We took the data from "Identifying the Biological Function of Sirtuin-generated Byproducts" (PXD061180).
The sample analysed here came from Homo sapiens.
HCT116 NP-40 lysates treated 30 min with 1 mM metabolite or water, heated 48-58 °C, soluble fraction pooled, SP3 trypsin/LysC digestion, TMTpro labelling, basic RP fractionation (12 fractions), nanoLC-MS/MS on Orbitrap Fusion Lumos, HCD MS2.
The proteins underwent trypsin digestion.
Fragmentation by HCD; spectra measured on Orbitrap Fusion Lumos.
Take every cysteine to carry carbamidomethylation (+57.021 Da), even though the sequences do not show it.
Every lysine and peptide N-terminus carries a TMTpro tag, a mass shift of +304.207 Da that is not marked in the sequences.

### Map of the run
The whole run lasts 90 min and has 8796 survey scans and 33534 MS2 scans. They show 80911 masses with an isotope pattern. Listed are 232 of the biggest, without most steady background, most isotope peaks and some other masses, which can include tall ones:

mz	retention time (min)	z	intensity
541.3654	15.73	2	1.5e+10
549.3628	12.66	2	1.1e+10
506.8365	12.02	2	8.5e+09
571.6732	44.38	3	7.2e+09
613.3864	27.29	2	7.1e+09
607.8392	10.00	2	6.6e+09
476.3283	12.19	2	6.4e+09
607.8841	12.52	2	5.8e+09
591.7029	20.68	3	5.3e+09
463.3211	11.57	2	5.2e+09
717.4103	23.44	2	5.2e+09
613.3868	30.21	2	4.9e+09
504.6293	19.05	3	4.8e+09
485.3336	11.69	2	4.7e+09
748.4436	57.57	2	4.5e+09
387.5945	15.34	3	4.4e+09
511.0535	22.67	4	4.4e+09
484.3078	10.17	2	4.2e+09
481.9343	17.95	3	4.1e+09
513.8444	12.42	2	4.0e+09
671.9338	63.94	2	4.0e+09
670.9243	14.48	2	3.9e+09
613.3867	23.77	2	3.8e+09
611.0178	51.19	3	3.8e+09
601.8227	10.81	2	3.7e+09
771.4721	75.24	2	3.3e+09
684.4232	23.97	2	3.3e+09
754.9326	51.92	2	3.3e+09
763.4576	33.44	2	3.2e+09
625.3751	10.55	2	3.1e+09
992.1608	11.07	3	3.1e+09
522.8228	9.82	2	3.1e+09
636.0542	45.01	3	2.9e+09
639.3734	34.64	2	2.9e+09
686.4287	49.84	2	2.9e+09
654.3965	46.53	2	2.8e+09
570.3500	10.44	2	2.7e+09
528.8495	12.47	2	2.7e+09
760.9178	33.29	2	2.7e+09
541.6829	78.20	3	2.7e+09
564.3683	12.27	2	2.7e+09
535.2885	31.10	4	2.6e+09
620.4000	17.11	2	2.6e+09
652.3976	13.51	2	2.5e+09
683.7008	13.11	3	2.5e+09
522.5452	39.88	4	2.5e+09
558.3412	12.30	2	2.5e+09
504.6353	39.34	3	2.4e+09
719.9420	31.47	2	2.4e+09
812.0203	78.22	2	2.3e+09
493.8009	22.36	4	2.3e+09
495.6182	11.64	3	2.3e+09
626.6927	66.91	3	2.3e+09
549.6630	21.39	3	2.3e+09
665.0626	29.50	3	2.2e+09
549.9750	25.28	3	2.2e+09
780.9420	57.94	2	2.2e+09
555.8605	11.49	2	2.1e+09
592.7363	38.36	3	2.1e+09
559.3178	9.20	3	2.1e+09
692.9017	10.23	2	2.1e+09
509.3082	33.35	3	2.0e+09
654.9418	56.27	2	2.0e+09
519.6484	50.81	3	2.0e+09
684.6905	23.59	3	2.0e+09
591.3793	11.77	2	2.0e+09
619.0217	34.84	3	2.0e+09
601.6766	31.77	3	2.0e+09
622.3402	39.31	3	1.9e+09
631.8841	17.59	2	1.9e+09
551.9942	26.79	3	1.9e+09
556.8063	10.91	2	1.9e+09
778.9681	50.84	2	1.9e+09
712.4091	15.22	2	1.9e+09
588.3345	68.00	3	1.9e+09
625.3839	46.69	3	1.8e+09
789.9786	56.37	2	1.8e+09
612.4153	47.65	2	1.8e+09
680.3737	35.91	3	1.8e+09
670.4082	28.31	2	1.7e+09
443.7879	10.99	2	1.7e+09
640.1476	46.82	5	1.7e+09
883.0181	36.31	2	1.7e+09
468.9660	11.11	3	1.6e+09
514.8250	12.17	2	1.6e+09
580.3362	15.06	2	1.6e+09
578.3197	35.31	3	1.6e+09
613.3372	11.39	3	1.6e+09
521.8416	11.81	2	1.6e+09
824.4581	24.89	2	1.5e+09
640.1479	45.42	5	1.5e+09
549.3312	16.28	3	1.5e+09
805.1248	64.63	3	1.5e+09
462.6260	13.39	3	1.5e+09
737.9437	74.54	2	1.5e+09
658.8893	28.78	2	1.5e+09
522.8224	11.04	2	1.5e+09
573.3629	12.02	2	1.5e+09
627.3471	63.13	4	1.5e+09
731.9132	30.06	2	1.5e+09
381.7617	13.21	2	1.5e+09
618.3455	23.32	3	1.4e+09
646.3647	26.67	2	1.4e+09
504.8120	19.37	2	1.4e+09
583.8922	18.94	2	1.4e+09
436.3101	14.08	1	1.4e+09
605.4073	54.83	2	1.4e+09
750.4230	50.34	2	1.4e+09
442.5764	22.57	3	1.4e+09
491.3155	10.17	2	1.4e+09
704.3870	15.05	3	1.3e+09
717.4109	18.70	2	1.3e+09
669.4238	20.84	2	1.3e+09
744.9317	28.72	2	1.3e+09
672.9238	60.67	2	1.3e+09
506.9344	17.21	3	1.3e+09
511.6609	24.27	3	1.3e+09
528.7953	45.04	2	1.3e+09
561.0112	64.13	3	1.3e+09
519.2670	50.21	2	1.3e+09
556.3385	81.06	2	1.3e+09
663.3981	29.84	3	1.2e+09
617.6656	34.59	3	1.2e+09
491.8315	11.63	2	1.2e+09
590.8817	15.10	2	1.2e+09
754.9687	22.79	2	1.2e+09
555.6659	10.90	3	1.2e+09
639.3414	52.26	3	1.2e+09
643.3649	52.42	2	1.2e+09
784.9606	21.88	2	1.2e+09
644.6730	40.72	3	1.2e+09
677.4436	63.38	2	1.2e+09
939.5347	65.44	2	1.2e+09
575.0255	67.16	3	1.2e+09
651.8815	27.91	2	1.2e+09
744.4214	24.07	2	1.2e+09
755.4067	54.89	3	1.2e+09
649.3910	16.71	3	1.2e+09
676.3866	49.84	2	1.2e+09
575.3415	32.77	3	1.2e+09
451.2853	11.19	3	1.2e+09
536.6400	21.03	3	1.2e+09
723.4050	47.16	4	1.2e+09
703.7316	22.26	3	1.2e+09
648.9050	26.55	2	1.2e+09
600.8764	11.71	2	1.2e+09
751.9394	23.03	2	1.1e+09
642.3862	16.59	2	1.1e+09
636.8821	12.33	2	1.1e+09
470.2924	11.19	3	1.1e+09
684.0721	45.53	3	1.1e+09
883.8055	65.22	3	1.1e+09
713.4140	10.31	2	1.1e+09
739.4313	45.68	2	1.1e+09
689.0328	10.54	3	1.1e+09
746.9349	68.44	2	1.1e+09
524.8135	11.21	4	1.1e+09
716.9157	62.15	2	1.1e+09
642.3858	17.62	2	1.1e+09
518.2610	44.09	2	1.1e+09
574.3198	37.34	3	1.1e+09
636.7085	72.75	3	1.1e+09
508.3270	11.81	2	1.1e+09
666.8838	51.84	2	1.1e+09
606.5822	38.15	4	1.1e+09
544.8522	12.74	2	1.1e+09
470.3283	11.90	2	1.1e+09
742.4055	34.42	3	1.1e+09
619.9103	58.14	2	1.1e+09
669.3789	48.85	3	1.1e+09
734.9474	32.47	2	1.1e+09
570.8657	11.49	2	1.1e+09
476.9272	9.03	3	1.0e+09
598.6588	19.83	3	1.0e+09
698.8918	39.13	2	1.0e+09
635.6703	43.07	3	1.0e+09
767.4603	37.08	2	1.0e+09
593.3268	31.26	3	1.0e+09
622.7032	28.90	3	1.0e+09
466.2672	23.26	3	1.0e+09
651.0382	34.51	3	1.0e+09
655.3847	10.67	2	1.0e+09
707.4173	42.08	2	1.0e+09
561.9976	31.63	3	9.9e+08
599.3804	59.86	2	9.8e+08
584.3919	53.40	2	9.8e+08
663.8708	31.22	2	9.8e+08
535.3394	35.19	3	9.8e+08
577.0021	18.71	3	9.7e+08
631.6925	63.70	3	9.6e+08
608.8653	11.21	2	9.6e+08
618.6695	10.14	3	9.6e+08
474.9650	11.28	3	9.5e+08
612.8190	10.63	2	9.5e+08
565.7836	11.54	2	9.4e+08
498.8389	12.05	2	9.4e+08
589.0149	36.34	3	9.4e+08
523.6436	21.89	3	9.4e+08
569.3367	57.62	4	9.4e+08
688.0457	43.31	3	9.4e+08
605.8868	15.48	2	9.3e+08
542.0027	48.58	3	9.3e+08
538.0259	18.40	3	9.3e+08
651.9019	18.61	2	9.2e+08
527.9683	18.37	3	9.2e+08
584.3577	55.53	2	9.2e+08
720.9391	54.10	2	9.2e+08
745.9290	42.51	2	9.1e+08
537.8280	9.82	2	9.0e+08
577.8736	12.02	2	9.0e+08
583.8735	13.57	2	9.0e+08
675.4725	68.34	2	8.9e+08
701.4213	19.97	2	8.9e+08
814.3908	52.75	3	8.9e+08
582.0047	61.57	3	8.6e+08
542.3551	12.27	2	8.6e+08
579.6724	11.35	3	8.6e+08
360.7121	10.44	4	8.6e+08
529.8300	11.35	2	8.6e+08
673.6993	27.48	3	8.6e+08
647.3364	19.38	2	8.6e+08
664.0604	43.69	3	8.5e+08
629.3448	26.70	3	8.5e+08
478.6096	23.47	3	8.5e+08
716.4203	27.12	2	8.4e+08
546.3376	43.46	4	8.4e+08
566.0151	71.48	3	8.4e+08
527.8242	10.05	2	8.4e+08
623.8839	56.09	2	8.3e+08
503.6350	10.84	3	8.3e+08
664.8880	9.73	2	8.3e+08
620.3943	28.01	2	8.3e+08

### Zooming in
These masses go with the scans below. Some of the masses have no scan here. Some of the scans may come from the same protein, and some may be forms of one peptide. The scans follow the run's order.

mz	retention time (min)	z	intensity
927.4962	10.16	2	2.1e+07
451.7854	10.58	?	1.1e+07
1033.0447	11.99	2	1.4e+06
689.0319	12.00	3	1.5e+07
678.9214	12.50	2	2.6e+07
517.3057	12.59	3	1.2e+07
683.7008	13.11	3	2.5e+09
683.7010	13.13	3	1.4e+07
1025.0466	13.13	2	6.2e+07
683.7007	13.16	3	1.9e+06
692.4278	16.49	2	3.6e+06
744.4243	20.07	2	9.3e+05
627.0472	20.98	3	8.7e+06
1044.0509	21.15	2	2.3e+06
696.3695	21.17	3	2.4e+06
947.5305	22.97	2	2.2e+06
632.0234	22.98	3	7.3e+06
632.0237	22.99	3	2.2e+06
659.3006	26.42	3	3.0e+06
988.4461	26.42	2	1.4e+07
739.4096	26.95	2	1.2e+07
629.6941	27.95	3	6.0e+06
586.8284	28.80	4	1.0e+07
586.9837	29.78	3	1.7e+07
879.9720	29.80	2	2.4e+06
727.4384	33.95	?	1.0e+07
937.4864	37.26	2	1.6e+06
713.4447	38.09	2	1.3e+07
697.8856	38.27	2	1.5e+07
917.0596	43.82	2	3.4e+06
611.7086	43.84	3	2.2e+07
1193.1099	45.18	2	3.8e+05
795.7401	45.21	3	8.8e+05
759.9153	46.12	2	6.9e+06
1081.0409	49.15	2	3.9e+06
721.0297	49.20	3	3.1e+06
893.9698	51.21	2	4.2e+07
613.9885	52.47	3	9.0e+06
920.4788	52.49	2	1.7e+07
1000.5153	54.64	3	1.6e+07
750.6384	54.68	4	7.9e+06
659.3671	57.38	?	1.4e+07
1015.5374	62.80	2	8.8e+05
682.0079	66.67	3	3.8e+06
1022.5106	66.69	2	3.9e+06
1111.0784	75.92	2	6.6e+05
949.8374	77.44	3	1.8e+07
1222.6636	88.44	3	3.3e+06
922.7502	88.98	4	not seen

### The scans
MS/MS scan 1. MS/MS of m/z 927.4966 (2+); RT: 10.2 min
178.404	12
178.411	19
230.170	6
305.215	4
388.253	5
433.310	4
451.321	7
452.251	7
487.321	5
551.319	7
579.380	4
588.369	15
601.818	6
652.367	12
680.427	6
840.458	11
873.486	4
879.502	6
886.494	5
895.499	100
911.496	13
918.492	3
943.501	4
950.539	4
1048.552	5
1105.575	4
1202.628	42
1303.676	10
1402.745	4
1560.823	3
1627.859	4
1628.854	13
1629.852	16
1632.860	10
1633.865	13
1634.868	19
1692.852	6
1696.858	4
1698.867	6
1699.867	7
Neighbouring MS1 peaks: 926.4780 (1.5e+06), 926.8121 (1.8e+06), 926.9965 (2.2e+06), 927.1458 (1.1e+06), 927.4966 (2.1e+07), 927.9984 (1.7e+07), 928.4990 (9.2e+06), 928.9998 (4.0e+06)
Peak identities:
451.321  y1 +K
579.380  y2 +Q
680.427  y3 +T
840.458  y4 +C
911.496  y5 +A
1048.552  y6 +H
1105.575  y7 +G
1202.628  y8 +P
601.818  y8^2
1303.676  y9 +T
1402.745  y10 +V
452.251  b1 +M[Oxidation]
551.319  b2 +V
652.367  b3 +T
943.501  b6 +PGH
433.310  y1-H2O
487.321  b2-CH4SO
588.369  b3-CH4SO
879.502  b6-CH4SO
950.539  b7-CH4SO
895.499  parent-CH4SO^2
918.492  parent-H2O^2
305.215  cleaved tag
Best candidate: M[Oxidation]VTPGHACTQK 0.99

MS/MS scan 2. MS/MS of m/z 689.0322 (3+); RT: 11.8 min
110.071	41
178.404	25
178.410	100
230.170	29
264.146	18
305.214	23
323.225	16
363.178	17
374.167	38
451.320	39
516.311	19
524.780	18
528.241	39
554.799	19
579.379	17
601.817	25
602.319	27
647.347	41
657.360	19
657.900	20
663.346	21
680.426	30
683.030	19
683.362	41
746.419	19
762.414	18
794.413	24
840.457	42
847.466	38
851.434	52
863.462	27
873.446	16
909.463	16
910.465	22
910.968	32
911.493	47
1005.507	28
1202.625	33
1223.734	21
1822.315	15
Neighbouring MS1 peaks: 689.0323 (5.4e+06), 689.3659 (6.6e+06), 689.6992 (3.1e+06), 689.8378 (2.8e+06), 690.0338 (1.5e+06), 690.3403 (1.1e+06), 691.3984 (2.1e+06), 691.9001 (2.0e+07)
Against scan 1, this peptide measures about 211.10 Da heavier. Recurring here: scan 1's y1, y2, y3, y4, y5, y8 and y8^2. Shifted by that mass: that scan's b1 to 663.346 (b3 here), b2 to 762.414 (b4 here), b3 to 863.462 (b5 here).
Peak identities:
451.320  y1 +K
579.379  y2 +Q
680.426  y3 +T
840.457  y4 +C
911.493  y5 +A
524.780  y6^2 +H
1202.625  y8 +PG
601.817  y8^2
516.311  b2 +PN
663.346  b3 +M[Oxidation]
762.414  b4 +V
863.462  b5 +T
683.030  parent-H2O^3
683.362  parent-NH3^3
363.178  internal PGHA
110.071  H immonium
305.214  cleaved tag
602.319  y8^2 iso1
Best candidate: PNM[Oxidation]VTPGHACTQK 0.99

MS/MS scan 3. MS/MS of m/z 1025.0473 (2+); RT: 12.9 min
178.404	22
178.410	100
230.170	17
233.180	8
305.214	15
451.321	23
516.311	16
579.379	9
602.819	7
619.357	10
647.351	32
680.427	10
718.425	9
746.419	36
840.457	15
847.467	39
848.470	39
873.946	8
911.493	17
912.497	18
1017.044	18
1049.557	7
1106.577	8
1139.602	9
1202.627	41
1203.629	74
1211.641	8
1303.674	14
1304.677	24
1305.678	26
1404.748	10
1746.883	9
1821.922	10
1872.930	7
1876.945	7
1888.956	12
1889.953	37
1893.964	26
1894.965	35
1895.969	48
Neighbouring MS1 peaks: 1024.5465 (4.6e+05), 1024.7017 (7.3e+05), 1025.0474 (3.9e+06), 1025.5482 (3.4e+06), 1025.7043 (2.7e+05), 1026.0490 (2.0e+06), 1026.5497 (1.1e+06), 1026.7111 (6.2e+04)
Relative to scan 2, the neutral mass is about 15.99 Da lighter. Shared peaks include that scan's b2, y1, y2, y3, y4, y5 and y8. Shifted by that mass: that scan's b3 to 647.351, b4 to 746.419, b5 to 847.467.
Peak identities:
451.321  y1 +K
579.379  y2 +Q
680.427  y3 +T
840.457  y4 +C
911.493  y5 +A
1202.627  y8 +PGH
1303.674  y9 +T
516.311  b2 +PN
647.351  b3 +M
746.419  b4 +V
847.467  b5 +T
619.357  a3
718.425  a4
305.214  cleaved tag
848.470  b5 iso1
912.497  y5 iso1
Best candidate: PNMVTPGHACTQK 0.99

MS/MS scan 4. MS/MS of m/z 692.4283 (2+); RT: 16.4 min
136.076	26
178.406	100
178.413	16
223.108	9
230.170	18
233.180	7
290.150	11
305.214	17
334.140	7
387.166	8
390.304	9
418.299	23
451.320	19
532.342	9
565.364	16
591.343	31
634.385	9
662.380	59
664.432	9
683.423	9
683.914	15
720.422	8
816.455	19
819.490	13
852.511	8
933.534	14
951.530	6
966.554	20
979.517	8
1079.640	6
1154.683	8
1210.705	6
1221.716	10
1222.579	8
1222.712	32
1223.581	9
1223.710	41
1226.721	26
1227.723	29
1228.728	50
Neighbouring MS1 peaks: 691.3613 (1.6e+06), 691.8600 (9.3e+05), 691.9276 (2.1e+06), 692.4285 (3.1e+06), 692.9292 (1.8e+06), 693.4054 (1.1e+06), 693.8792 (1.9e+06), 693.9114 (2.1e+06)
Peak identities:
451.320  y1 +K
565.364  y2 +N
664.432  y3 +V
852.511  y5 +ST
966.554  y6 +N
418.299  b1 +I
532.342  b2 +N
720.422  b4 +ST
819.490  b5 +V
933.534  b6 +N
390.304  a1
683.423  parent-H2O^2
683.914  parent-NH3^2
305.214  cleaved tag
Best candidate: INSTVNK 0.99

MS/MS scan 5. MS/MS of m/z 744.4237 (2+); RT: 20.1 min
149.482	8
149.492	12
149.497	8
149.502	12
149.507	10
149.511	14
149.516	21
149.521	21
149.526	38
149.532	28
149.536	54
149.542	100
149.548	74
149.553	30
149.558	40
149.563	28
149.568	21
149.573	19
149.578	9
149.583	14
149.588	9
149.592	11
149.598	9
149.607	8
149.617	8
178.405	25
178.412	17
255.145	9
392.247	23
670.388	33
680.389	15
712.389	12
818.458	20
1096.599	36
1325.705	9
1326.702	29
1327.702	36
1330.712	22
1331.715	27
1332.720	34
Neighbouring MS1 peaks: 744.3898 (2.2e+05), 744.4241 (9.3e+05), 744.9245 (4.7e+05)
Peak identities:
670.388  y6
1096.599  y10
392.247  b1 +S
818.458  b5
255.145  y2-NH3
Best candidate: SPTVEPSTLPR 0.60

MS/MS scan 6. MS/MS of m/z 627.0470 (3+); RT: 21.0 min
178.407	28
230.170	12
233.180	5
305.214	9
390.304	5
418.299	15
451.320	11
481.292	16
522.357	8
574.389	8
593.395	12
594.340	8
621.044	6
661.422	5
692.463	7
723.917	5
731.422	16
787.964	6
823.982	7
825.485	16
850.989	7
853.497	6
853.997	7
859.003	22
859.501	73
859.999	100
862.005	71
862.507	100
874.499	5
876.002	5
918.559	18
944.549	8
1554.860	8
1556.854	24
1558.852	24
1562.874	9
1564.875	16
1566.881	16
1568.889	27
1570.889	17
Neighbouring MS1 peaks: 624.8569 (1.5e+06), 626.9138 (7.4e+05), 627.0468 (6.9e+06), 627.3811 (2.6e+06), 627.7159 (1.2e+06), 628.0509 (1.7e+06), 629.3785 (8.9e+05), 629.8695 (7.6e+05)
Peak identities:
451.320  y1 +K
522.357  y2 +A
593.395  y3 +A
692.463  y4 +V
918.559  y6 +PE
731.422  y12^2
418.299  b1 +L
574.389  b3 +GV
661.422  b4 +S
481.292  b7^2 +GSR
594.340  b9^2 +PE
944.549  b7-NH3
390.304  a1
621.044  parent-H2O^3
305.214  cleaved tag
Best candidate: LGVSGSRPEVAAK 0.99

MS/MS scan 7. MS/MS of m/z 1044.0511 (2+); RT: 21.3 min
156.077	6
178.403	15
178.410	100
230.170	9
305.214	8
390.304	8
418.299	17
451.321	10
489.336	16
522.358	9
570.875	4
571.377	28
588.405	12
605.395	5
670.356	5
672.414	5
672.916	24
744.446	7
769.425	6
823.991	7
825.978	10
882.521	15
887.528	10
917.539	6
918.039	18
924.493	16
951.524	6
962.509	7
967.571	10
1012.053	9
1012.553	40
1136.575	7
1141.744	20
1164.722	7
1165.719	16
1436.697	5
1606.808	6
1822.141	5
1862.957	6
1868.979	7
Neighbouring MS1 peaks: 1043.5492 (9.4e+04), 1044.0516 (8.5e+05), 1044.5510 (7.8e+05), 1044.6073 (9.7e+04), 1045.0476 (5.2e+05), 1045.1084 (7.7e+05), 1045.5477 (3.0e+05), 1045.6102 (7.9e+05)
Peak identities:
451.321  y1 +K
522.358  y2 +A
951.524  y6
418.299  b1 +I
489.336  b2 +A
588.405  b3 +V
962.509  b7
1136.575  b9 +SS
605.395  y3-CH4SO
887.528  y6-CH4SO
390.304  a1
1012.053  parent-CH4SO^2
305.214  cleaved tag
Best candidate: IAVGSDDSSPNAM[Oxidation]AK 0.98

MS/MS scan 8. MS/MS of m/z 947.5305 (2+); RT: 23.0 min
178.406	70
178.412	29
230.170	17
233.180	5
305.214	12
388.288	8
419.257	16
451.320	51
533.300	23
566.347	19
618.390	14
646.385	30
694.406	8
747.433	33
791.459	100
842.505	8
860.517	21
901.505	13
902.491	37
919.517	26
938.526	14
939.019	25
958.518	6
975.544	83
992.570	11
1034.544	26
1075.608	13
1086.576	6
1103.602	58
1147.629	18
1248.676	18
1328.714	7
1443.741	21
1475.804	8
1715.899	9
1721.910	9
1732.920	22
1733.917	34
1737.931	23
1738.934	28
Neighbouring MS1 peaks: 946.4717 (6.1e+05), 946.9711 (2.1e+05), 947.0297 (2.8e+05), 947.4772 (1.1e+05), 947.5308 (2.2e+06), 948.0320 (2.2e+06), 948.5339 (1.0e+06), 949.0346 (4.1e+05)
Peak identities:
451.320  y1 +K
566.347  y2 +D
694.406  y3 +Q
791.459  y4 +P
919.517  y5 +Q
1034.544  y6 +D
1147.629  y7 +L
1248.676  y8 +T
1475.804  y10 +NL
419.257  b1 +N
533.300  b2 +N
646.385  b3 +L
747.433  b4 +T
860.517  b5 +L
975.544  b6 +D
1103.602  b7 +Q
1328.714  b9 +PQ
1443.741  b10 +D
901.505  y5-H2O
902.491  y5-NH3
842.505  b5-H2O
958.518  b6-NH3
1086.576  b7-NH3
618.390  a3
1075.608  a7
938.526  parent-H2O^2
939.019  parent-NH3^2
305.214  cleaved tag
Best candidate: NNLTLDQPQDK 0.99

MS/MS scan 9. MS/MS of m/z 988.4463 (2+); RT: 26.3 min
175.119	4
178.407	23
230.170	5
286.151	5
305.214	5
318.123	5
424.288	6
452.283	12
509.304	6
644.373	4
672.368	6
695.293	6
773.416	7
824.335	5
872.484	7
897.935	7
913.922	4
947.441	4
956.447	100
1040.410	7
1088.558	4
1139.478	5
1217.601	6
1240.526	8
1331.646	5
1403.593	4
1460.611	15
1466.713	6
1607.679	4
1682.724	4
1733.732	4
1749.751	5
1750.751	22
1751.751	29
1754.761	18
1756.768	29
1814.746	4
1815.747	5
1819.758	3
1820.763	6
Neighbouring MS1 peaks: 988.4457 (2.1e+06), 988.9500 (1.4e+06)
Peak identities:
175.119  y1 +R
452.283  b1 +F
509.304  b2 +G
672.368  b3 +Y
773.416  b4 +T
872.484  b5 +V
1088.558  b7 +SE
1217.601  b8 +E
1331.646  b9 +N
318.123  y2-NH3
695.293  y5-CH4SO
824.335  y6-CH4SO
1040.410  y8-CH4SO
1139.478  y9-CH4SO
1240.526  y10-CH4SO
1403.593  y11-CH4SO
1460.611  y12-CH4SO
424.288  a1
644.373  a3
956.447  parent-CH4SO^2
305.214  cleaved tag
Best candidate: FGYTVSEENYM[Oxidation]CR 0.99

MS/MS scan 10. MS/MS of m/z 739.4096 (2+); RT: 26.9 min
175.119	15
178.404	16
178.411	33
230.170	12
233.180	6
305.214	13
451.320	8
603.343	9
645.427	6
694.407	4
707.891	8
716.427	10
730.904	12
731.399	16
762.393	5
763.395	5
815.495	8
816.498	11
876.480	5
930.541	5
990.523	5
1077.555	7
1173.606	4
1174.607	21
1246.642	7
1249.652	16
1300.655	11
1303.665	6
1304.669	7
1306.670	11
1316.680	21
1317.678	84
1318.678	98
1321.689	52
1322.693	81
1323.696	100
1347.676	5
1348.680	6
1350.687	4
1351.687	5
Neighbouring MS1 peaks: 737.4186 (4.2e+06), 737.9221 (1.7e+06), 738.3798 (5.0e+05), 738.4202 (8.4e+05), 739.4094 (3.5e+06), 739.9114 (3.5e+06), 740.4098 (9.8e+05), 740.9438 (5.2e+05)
Peak identities:
175.119  y1 +R
762.393  y6
603.343  b3 +PSN
716.427  b4 +L
815.495  b5 +V
305.214  cleaved tag
Best candidate: PSNLVNTCIR 0.75

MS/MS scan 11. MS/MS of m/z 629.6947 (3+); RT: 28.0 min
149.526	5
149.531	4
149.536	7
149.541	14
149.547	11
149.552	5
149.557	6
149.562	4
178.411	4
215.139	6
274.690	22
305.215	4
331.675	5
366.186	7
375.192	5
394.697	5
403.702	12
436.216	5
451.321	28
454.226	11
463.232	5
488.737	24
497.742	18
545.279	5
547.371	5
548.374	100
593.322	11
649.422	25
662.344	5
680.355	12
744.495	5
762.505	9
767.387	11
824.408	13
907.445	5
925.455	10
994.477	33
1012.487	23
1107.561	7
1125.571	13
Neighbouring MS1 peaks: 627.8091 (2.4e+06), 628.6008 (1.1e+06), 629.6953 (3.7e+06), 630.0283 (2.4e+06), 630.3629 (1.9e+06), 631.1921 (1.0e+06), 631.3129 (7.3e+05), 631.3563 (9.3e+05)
Peak identities:
451.321  y1 +K
548.374  y2 +P
274.690  y2^2
649.422  y3 +T
762.505  y4 +L
593.322  b3 +NSS
680.355  b4 +S
767.387  b5 +S
824.408  b6 +G
925.455  b7 +T
1012.487  b8 +S
1125.571  b9 +L
744.495  y4-H2O
662.344  b4-H2O
907.445  b7-H2O
994.477  b8-H2O
1107.561  b9-H2O
215.139  internal LT
305.215  cleaved tag
Best candidate: NSSSSGTSLLTPK 0.99

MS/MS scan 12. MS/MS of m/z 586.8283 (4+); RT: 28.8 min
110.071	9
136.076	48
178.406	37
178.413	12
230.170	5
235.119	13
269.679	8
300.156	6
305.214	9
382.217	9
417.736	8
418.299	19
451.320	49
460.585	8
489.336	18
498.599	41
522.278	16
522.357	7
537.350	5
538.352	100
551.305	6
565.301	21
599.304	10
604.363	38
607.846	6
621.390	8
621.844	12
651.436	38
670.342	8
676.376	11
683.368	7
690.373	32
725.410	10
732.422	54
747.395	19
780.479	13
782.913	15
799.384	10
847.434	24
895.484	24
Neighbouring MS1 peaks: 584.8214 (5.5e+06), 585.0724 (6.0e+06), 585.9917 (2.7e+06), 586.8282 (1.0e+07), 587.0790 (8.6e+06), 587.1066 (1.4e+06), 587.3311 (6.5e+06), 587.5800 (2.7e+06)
Peak identities:
451.320  y1 +K
538.352  y2 +S
269.679  y2^2
651.436  y3 +L
780.479  y4 +E
725.410  y10^2
418.299  b1 +L
489.336  b2 +A
604.363  b3 +D
732.422  b4 +Q
895.484  b5 +Y
565.301  b7^2 +PH
621.844  b8^2 +L
690.373  b9^2 +H
460.585  b9^3
747.395  b10^2 +N
498.599  b10^3
782.913  b11^2 +A
522.278  b11^3
847.434  b12^2 +E
235.119  internal PH
599.304  internal PHLHN
670.342  internal PHLHNA
110.071  H immonium
136.076  Y immonium
305.214  cleaved tag
Best candidate: LADQYPHLHNAELSK 0.99

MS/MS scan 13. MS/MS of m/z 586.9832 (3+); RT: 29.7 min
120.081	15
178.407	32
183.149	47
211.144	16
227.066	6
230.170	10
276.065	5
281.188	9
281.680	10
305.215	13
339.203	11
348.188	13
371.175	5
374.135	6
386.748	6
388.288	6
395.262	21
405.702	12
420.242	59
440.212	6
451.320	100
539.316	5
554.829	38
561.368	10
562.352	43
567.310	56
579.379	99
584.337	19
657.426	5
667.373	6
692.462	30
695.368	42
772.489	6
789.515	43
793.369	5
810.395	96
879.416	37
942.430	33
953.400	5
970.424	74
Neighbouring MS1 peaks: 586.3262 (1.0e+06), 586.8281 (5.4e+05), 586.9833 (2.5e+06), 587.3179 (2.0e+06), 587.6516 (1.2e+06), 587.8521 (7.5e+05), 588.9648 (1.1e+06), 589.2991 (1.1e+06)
Peak identities:
451.320  y1 +K
579.379  y2 +Q
692.462  y3 +L
789.515  y4 +P
395.262  y4^2
420.242  b1 +D
567.310  b2 +F
695.368  b3 +Q
810.395  b4 +D
970.424  b5 +C
561.368  y2-H2O
562.352  y2-NH3
281.680  y2-NH3^2
772.489  y4-NH3
386.748  y4-NH3^2
793.369  b4-NH3
953.400  b5-NH3
539.316  a2
667.373  a3
942.430  a5
183.149  internal PL-CO
211.144  internal PL
276.065  internal DC
339.203  internal PLQ
371.175  internal CPL
120.081  F immonium
305.215  cleaved tag
Best candidate: DFQDCPLQK 0.99

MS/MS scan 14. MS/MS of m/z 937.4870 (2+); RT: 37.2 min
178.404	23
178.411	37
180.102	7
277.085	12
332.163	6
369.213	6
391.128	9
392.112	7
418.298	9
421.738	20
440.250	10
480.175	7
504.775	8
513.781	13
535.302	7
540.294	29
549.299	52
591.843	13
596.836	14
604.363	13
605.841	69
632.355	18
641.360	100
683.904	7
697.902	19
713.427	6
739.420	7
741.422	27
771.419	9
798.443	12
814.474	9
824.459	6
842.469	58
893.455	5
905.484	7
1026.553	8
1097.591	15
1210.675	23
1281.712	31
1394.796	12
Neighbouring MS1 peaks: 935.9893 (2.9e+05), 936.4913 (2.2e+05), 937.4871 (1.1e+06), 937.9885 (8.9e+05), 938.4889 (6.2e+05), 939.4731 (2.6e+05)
Peak identities:
480.175  y4
418.298  b1 +I
604.363  b3 +GE
741.422  b4 +H
842.469  b5 +T
1026.553  b7 +PS
513.781  b7^2
1097.591  b8 +A
549.299  b8^2
1210.675  b9 +L
605.841  b9^2
1281.712  b10 +A
641.360  b10^2
1394.796  b11 +I
697.902  b11^2
771.419  b12^2 +M[Oxidation]
824.459  b5-H2O
504.775  b7-H2O^2
540.294  b8-H2O^2
596.836  b9-H2O^2
632.355  b10-H2O^2
713.427  a4
814.474  a5
905.484  parent-CH4SO^2
277.085  internal M[Oxidation]E
332.163  internal AIM[Oxidation]
369.213  internal PSAL
391.128  internal M[Oxidation]EN
440.250  internal PSALA
Best candidate: IGEHTPSALAIM[Oxidation]ENA 0.99

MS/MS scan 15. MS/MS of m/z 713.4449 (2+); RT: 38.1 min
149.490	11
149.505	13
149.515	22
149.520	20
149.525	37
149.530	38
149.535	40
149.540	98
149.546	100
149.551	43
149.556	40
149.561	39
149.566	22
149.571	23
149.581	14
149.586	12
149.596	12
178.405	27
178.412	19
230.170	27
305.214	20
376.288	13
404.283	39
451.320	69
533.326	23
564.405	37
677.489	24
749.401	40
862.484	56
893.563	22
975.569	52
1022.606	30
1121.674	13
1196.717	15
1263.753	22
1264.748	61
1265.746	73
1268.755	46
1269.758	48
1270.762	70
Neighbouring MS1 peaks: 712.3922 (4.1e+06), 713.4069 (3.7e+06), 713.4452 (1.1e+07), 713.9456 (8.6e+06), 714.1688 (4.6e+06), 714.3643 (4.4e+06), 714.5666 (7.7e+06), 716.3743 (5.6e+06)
Peak identities:
451.320  y1 +K
564.405  y2 +L
677.489  y3 +L
893.563  y5 +SE
1022.606  y6 +E
404.283  b1 +V
533.326  b2 +E
749.401  b4 +SE
862.484  b5 +L
975.569  b6 +L
376.288  a1
305.214  cleaved tag
Best candidate: VESELLK 0.50; alternatively VESELIK 0.50

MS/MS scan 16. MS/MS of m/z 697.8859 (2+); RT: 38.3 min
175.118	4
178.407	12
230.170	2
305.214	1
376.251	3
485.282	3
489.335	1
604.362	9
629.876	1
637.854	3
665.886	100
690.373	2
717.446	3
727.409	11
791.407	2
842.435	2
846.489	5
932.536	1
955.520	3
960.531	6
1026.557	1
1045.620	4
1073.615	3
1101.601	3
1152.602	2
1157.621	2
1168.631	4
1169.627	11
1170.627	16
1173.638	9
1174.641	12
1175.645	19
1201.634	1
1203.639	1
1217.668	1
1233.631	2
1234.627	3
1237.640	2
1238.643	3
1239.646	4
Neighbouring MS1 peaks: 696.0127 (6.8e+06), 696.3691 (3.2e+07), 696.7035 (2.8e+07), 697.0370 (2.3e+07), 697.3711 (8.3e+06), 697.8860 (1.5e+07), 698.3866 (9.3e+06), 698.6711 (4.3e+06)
Peak identities:
175.118  y1 +R
791.407  y6
376.251  b1 +A
489.335  b2 +L
604.362  b3 +D
717.446  b4 +L
846.489  b5 +E
960.531  b6 +N
1073.615  b7 +I
485.282  y4-CH4SO
727.409  y6-CH4SO
842.435  y7-CH4SO
955.520  y8-CH4SO
932.536  a6
1045.620  a7
665.886  parent-CH4SO^2
305.214  cleaved tag
Best candidate: ALDLENIM[Oxidation]R 0.90

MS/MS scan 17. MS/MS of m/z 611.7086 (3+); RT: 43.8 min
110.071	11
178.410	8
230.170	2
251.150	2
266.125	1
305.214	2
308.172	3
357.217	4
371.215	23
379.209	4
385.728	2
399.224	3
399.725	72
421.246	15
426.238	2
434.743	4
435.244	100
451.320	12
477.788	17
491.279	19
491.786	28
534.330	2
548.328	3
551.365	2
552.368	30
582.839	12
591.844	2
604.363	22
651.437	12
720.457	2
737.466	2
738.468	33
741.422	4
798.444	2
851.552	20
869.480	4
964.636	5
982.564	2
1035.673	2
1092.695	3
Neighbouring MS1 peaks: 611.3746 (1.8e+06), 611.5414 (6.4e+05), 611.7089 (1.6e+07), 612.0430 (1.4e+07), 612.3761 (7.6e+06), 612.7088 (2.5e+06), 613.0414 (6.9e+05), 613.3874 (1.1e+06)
Peak identities:
451.320  y1 +K
552.368  y2 +T
651.437  y3 +V
738.468  y4 +S
851.552  y5 +I
964.636  y6 +I
1035.673  y7 +A
1092.695  y8 +G
491.279  b2 +AD
604.363  b3 +L
741.422  b4 +H
371.215  b4^2
798.444  b5 +G
399.725  b5^2
869.480  b6 +A
435.244  b6^2
982.564  b7 +I
491.786  b7^2
548.328  b8^2 +I
591.844  b9^2 +S
720.457  y4-H2O
426.238  b6-H2O^2
582.839  b9-H2O^2
251.150  internal LH
266.125  internal HGA
308.172  internal LHG
379.209  internal LHGA
110.071  H immonium
305.214  cleaved tag
Best candidate: ADLHGAIISVTK 0.99

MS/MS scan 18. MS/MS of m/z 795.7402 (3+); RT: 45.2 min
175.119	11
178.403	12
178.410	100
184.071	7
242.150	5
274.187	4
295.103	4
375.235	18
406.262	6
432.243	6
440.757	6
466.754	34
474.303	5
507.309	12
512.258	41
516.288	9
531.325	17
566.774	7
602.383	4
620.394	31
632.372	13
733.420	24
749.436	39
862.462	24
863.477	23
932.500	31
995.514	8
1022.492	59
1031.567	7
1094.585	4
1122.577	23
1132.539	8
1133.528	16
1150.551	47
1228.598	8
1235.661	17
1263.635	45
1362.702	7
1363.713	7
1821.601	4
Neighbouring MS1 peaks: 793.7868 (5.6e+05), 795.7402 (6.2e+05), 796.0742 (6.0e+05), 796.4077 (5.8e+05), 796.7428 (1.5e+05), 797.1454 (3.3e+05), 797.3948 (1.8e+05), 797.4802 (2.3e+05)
Peak identities:
175.119  y1 +R
274.187  y2 +V
375.235  y3 +T
474.303  y4 +V
531.325  y5 +G
632.372  y6 +T
733.420  y7 +T
862.462  y8 +E
1022.492  y9 +C
1150.551  y10 +Q
1263.635  y11 +L
1362.702  y12 +V
406.262  b1 +T
507.309  b2 +T
620.394  b3 +L
749.436  b4 +E
863.477  b5 +N
1122.577  b7 +CV
1235.661  b8 +L
1363.713  b9 +Q
1132.539  y10-H2O
1133.528  y10-NH3
566.774  y10-H2O^2
602.383  b3-H2O
1094.585  a7
242.150  internal LQ
Best candidate: TTLENCVLQCETTGVTVR 0.99

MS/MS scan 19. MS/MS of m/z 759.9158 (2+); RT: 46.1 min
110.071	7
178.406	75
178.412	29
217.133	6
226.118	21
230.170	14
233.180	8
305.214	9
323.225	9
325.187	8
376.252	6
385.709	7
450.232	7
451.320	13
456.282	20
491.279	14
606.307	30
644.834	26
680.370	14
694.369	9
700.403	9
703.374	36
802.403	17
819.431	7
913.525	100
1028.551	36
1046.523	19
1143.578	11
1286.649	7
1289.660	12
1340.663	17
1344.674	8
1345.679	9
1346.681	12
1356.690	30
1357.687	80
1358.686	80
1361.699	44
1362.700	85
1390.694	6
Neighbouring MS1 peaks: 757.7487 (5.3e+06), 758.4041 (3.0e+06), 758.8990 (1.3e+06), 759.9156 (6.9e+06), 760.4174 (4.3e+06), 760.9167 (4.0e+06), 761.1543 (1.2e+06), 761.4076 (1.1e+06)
Peak identities:
456.282  y4
700.403  y6 +PF
913.525  y8 +GR
1028.551  y9 +D
1143.578  y10 +D
376.252  b1 +A
491.279  b2 +D
606.307  b3 +D
819.431  b5 +GR
644.834  b9^2
694.369  b10^2 +V
802.403  b5-NH3
450.232  b6-NH3^2
1046.523  b7-NH3
325.187  internal PQV
305.214  cleaved tag
Best candidate: ADDGRPFPQVI 0.99

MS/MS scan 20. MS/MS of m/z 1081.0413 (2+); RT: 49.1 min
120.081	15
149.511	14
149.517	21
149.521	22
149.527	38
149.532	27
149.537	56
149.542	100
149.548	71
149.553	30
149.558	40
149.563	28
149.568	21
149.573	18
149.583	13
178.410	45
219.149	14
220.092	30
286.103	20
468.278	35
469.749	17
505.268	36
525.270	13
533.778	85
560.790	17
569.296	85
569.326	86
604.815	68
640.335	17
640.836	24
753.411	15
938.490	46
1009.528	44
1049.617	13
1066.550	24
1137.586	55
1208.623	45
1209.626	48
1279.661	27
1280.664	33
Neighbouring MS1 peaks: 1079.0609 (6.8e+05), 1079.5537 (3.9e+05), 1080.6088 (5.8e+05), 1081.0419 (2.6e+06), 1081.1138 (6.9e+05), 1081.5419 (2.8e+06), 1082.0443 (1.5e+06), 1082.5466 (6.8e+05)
Peak identities:
220.092  y2 +SN
468.278  b1 +Y
569.326  b2 +T
753.411  b4 +PS
938.490  b6 +GQ
1009.528  b7 +A
1066.550  b8 +G
1137.586  b9 +A
1208.623  b10 +A
1279.661  b11 +A
120.081  F immonium
1209.626  b10 iso1
1280.664  b11 iso1
Best candidate: YTPSGQAGAAASESLFVSN 0.99

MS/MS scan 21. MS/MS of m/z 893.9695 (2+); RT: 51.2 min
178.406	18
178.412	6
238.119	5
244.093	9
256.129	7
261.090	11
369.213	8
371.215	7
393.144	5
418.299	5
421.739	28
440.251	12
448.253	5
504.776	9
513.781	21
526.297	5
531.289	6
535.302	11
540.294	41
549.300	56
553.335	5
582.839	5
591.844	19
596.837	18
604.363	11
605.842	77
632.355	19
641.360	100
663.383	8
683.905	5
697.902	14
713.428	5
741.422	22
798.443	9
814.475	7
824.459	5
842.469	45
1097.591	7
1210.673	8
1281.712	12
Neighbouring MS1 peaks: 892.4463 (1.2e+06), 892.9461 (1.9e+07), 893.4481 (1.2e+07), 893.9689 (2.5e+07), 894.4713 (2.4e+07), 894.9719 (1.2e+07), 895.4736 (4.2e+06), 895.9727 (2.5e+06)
Compared with scan 14, this peptide measures about 87.03 Da lighter. Shared peaks include scan 14's b7^2, b8, b8^2, b9, b9^2, b10, b10^2 and b11^2. Shifted by that mass: scan 14's y4 to 393.144 (y3 here).
Peak identities:
393.144  y3 +MEN
418.299  b1 +I
604.363  b3 +GE
741.422  b4 +H
842.469  b5 +T
513.781  b7^2 +PS
1097.591  b8 +A
549.300  b8^2
1210.673  b9 +L
605.842  b9^2
1281.712  b10 +A
641.360  b10^2
697.902  b11^2 +I
244.093  y2-H2O
824.459  b5-H2O
504.776  b7-H2O^2
540.294  b8-H2O^2
596.837  b9-H2O^2
632.355  b10-H2O^2
713.428  a4
814.475  a5
238.119  internal PSA-H2O
256.129  internal PSA
261.090  internal ME
369.213  internal PSAL
440.251  internal PSALA
553.335  internal PSALAI
Best candidate: IGEHTPSALAIMEN 0.99

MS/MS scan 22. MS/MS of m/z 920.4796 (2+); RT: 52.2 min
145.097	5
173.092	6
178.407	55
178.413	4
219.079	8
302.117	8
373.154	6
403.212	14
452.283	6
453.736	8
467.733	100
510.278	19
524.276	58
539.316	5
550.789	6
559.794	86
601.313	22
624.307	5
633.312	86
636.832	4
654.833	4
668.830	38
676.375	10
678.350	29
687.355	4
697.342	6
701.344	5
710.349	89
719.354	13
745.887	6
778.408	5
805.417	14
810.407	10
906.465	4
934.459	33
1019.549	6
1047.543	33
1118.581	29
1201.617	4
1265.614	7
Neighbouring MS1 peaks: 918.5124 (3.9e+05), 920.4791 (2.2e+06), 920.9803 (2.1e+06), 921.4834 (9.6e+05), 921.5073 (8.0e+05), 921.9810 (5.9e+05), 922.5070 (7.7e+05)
Peak identities:
452.283  b1 +F
539.316  b2 +S
676.375  b3 +H
805.417  b4 +E
934.459  b5 +E
1047.543  b6 +I
1118.581  b7 +A
559.794  b7^2
1265.614  b8 +M[Oxidation]
633.312  b8^2
668.830  b9^2 +A
719.354  b10^2 +T
550.789  b7-H2O^2
1201.617  b8-CH4SO
624.307  b8-H2O^2
710.349  b10-H2O^2
810.407  b12-H2O^2
906.465  a5
1019.549  a6
145.097  internal AT-CO
173.092  internal AT
219.079  internal AM[Oxidation]
Best candidate: FSHEEIAM[Oxidation]ATVTAL 0.99

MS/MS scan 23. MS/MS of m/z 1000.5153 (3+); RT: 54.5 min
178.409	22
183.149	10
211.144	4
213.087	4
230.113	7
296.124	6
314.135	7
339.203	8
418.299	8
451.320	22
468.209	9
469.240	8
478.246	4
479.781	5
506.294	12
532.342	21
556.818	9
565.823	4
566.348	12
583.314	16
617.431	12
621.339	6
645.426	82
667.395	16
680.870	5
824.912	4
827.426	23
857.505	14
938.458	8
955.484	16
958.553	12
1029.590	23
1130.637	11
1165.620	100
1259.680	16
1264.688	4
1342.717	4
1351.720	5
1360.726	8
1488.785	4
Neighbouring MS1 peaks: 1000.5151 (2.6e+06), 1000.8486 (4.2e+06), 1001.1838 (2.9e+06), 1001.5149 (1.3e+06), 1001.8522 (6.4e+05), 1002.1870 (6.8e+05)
Peak identities:
451.320  y1 +K
566.348  y2 +D
667.395  y3 +T
827.426  y4 +C
955.484  y5 +Q
478.246  y5^2
1165.620  y7 +PI
583.314  y7^2
1264.688  y8 +V
1351.720  y9 +S
418.299  b1 +L
532.342  b2 +N
645.426  b3 +I
857.505  b5 +PD
958.553  b6 +T
1029.590  b7 +A
1130.637  b8 +T
1259.680  b9 +E
1360.726  b10 +T
1488.785  b11 +Q
938.458  y5-NH3
469.240  y5-H2O^2
1342.717  b10-H2O
617.431  a3
183.149  internal IP-CO
211.144  internal IP
213.087  internal PD
230.113  internal TQ
296.124  internal PDT-H2O
314.135  internal PDT
339.203  internal PIQ
Best candidate: LNIPDTATETQCSVPIQCTDK 0.99

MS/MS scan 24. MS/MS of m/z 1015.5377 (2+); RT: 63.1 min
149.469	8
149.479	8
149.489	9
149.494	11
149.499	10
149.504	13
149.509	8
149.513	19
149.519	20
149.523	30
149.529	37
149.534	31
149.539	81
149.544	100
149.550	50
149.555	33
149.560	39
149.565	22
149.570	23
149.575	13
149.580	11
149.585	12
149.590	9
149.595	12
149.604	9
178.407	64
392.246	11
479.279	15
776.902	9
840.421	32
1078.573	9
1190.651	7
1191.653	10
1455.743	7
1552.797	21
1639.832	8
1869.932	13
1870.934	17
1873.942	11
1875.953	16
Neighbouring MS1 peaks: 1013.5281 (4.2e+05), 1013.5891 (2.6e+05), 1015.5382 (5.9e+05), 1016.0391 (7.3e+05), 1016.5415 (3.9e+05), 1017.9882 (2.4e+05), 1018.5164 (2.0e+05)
Peak identities:
840.421  y8
392.246  b1 +S
479.279  b2 +S
1190.651  b8
1191.653  b8 iso1
Best candidate: SSPPFWALPPSAPSER 0.60

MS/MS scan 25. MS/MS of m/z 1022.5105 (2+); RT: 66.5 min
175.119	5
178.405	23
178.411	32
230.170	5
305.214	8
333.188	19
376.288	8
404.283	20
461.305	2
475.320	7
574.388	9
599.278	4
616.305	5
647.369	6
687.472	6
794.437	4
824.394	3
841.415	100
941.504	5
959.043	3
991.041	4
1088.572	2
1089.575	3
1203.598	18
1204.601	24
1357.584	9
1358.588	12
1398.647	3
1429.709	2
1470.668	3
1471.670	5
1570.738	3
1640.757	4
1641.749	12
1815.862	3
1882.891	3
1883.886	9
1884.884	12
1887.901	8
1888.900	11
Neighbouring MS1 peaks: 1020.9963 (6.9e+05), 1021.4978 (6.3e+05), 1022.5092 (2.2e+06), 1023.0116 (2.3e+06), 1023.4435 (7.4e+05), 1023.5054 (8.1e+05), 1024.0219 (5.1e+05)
Peak identities:
175.119  y1 +R
333.188  y3 +AS
616.305  y6 +PAD
841.415  y8 +PQ
404.283  b1 +V
461.305  b2 +G
647.369  b4 +GE
794.437  b5 +F
941.504  b6 +F
1088.572  b7 +F
1203.598  b8 +D
599.278  y6-NH3
824.394  y8-NH3
376.288  a1
305.214  cleaved tag
1089.575  b7 iso1
1204.601  b8 iso1
Best candidate: VGGEFFFDPQPADASR 0.99

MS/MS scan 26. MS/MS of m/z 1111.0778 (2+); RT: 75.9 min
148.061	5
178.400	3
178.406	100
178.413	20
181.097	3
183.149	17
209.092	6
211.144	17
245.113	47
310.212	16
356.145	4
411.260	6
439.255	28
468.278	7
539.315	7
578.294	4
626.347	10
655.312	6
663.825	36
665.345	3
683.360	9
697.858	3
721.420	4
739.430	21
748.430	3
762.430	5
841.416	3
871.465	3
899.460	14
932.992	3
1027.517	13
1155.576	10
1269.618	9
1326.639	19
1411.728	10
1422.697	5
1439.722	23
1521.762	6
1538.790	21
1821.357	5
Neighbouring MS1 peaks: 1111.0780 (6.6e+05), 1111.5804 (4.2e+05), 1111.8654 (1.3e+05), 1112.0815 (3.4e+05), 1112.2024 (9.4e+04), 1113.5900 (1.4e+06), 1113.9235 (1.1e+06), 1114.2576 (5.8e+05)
Peak identities:
148.061  y1 +E
245.113  y2 +P
683.360  y6
468.278  b1 +Y
539.315  b2 +A
626.347  b3 +S
739.430  b4 +I
899.460  b5 +C
1027.517  b6 +Q
1155.576  b7 +Q
1269.618  b8 +N
1326.639  b9 +G
1439.722  b10 +I
1538.790  b11 +V
356.145  y3-H2O
665.345  y6-H2O
721.420  b4-H2O
1422.697  b10-NH3
1521.762  b11-NH3
871.465  a5
1411.728  a10
183.149  internal PI-CO
211.144  internal PI
310.212  internal IVP
439.255  internal PIVE
Best candidate: YASICQQNGIVPIVEPE 0.90; alternatively YASICQQNGLVPIVEPE 0.10

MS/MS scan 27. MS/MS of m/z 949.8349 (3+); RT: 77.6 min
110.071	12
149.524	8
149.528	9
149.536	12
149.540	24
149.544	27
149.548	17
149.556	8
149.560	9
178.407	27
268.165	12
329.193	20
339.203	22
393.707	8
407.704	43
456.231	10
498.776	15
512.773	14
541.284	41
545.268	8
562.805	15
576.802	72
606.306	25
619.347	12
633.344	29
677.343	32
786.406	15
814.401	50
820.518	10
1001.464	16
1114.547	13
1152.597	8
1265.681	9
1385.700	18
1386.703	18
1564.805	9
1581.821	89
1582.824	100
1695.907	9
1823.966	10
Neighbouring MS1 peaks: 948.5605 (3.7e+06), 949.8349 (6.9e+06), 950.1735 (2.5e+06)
Peak identities: no assignments
Best candidate: unassigned
Some peaks fit a peptide that may have been co-isolated: EGDAHPLGALPVGTLINNVESEPGR, charge 3, m/z 949.50; its peaks: y3 329.193, y5 545.268, b3 606.306, b4 677.343, b5 814.401, y9 1001.464, y10 1114.547, b9 1152.597, b10 1265.681, y13 1385.700, y15 1581.821

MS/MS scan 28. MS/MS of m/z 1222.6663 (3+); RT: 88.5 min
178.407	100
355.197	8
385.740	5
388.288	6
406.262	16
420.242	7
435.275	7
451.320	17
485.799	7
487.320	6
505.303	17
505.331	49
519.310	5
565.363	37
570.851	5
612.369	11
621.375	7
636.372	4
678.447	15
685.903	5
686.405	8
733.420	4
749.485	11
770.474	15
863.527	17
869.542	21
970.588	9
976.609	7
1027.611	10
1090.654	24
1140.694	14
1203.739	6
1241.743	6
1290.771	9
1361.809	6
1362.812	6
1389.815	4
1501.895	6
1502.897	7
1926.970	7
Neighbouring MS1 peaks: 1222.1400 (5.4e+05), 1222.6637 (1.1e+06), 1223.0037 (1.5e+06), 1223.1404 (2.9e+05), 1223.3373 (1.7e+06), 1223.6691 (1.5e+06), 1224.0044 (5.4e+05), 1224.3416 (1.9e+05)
Peak identities:
451.320  y1 +K
565.363  y2 +N
678.447  y3 +I
749.485  y4 +A
863.527  y5 +N
976.609  y6 +L
1090.654  y7 +N
1203.739  y8 +I
1290.771  y9 +S
1361.809  y10 +A
406.262  b1 +T
505.331  b2 +V
770.474  b5 +PPA
869.542  b6 +V
970.588  b7 +T
1027.611  b8 +G
1140.694  b9 +I
1241.743  b10 +T
1501.895  b12 +FL
487.320  b2-H2O
1362.812  y10 iso1
1502.897  b12 iso1
Best candidate: TVPPAVTGITFLSGGQSEEEASINLNAINK 0.99

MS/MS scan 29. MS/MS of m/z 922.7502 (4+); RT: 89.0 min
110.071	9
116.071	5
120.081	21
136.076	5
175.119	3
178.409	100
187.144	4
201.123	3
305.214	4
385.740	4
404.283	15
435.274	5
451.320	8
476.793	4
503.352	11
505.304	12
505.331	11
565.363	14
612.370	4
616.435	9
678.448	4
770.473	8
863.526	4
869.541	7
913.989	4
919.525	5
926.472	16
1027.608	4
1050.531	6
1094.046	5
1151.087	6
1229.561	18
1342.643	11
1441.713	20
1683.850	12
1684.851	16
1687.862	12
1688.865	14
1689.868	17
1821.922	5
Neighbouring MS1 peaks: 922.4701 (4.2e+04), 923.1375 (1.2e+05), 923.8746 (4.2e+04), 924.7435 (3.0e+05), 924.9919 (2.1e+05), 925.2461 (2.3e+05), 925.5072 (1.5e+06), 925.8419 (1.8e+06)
Peak identities:
451.320  y1 +K
565.363  y2 +N
678.448  y3 +I
863.526  y5 +NA
1050.531  y17^2
1094.046  y18^2 +S
505.331  b2 +TV
770.473  b5 +PPA
869.541  b6 +V
1027.608  b8 +TG
120.081  F immonium
305.214  cleaved tag
Best candidate: TVPPAVTGITFLSGGQSEEEASINLNAINK, carrying a sodium ion in place of a proton (+21.982 Da) at an undetermined site 0.40

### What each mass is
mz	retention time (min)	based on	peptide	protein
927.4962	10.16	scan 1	M[Oxidation]VTPGHACTQK	ALDOA
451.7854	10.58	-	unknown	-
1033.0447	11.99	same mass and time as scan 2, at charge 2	PNM[Oxidation]VTPGHACTQK	ALDOA
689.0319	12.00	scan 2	PNM[Oxidation]VTPGHACTQK	ALDOA
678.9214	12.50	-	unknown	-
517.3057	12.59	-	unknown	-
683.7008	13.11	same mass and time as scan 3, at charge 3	PNMVTPGHACTQK	ALDOA
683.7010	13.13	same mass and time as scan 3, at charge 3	PNMVTPGHACTQK	ALDOA
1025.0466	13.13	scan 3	PNMVTPGHACTQK	ALDOA
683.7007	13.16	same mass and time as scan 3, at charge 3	PNMVTPGHACTQK	ALDOA
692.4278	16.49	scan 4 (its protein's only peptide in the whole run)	INSTVNK	C16orf87 (rests on one peptide)
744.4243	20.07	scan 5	SPTVEPSTLPR (uncertain)	KIAA1671, if the peptide is right
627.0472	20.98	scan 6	LGVSGSRPEVAAK	KIAA1671
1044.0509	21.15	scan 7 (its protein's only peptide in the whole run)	IAVGSDDSSPNAM[Oxidation]AK	SEH1L (rests on one peptide)
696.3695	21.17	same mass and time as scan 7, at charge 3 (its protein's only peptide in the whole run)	IAVGSDDSSPNAM[Oxidation]AK	SEH1L (rests on one peptide)
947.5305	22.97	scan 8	NNLTLDQPQDK	TANK
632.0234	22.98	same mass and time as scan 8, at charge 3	NNLTLDQPQDK	TANK
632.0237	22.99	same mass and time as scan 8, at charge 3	NNLTLDQPQDK	TANK
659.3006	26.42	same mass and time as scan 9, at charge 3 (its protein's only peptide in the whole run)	FGYTVSEENYM[Oxidation]CR	GNPNAT1 (rests on one peptide)
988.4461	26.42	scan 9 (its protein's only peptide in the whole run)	FGYTVSEENYM[Oxidation]CR	GNPNAT1 (rests on one peptide)
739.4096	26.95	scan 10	PSNLVNTCIR (uncertain)	TANK, if the peptide is right
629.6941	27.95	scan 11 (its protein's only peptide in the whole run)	NSSSSGTSLLTPK	CDKN2AIP (rests on one peptide)
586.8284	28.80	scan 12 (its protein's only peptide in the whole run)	LADQYPHLHNAELSK	SOX9 (or a close relative) (rests on one peptide)
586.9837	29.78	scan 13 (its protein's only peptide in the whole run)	DFQDCPLQK	GPR108 (rests on one peptide)
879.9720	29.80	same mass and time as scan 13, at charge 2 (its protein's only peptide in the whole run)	DFQDCPLQK	GPR108 (rests on one peptide)
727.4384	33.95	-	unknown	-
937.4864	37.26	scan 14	IGEHTPSALAIM[Oxidation]ENA	ALDOA
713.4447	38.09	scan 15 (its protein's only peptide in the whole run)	VESELLK (I or L uncertain)	SLC38A6 (or a close relative) (rests on one peptide)
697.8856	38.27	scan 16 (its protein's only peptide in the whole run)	ALDLENIM[Oxidation]R	RNF138 (rests on one peptide)
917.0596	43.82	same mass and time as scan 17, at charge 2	ADLHGAIISVTK	POP4
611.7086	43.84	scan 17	ADLHGAIISVTK	POP4
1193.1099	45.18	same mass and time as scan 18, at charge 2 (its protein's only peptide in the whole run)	TTLENCVLQCETTGVTVR	SHCBP1 (rests on one peptide)
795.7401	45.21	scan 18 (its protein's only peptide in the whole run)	TTLENCVLQCETTGVTVR	SHCBP1 (rests on one peptide)
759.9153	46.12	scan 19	ADDGRPFPQVI	ALDOA
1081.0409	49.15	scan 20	YTPSGQAGAAASESLFVSN	ALDOA
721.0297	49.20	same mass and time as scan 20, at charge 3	YTPSGQAGAAASESLFVSN	ALDOA
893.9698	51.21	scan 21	IGEHTPSALAIMEN	ALDOA
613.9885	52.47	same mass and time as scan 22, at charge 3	FSHEEIAM[Oxidation]ATVTAL	ALDOA
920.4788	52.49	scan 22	FSHEEIAM[Oxidation]ATVTAL	ALDOA
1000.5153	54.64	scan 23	LNIPDTATETQCSVPIQCTDK	TANK
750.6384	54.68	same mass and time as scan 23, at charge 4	LNIPDTATETQCSVPIQCTDK	TANK
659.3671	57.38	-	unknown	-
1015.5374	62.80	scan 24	SSPPFWALPPSAPSER (uncertain)	KIAA1671, if the peptide is right
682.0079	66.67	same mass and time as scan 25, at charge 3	VGGEFFFDPQPADASR	OXNAD1
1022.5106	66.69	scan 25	VGGEFFFDPQPADASR	OXNAD1
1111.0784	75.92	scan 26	YASICQQNGIVPIVEPE	ALDOA (or a close relative)
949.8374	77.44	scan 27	unknown	-
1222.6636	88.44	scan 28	TVPPAVTGITFLSGGQSEEEASINLNAINK	ALDOA
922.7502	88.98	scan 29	TVPPAVTGITFLSGGQSEEEASINLNAINK + a sodium ion in place of a proton (+21.982 Da) (site open) (only a guess)	ALDOA, if the peptide is right

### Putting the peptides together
- Scans 1, 2, 3, 14, 19, 20, 21, 22, 26 and 28: 9 peptides of Fructose-bisphosphate aldolase A (ALDOA, P04075). These scans cover residues 88-98, 154-168, 174-190, 231-257, 260-289 and 343-361 of its 364 residues. 1 of the peptides could also come from a close relative. Scan 29 may belong here too.
- Scans 8 and 23: 2 peptides of TRAF family member-associated NF-kappa-B activator (TANK, Q92844). These scans cover residues 87-97 and 166-186 of its 425 residues. Scan 10 may belong here too.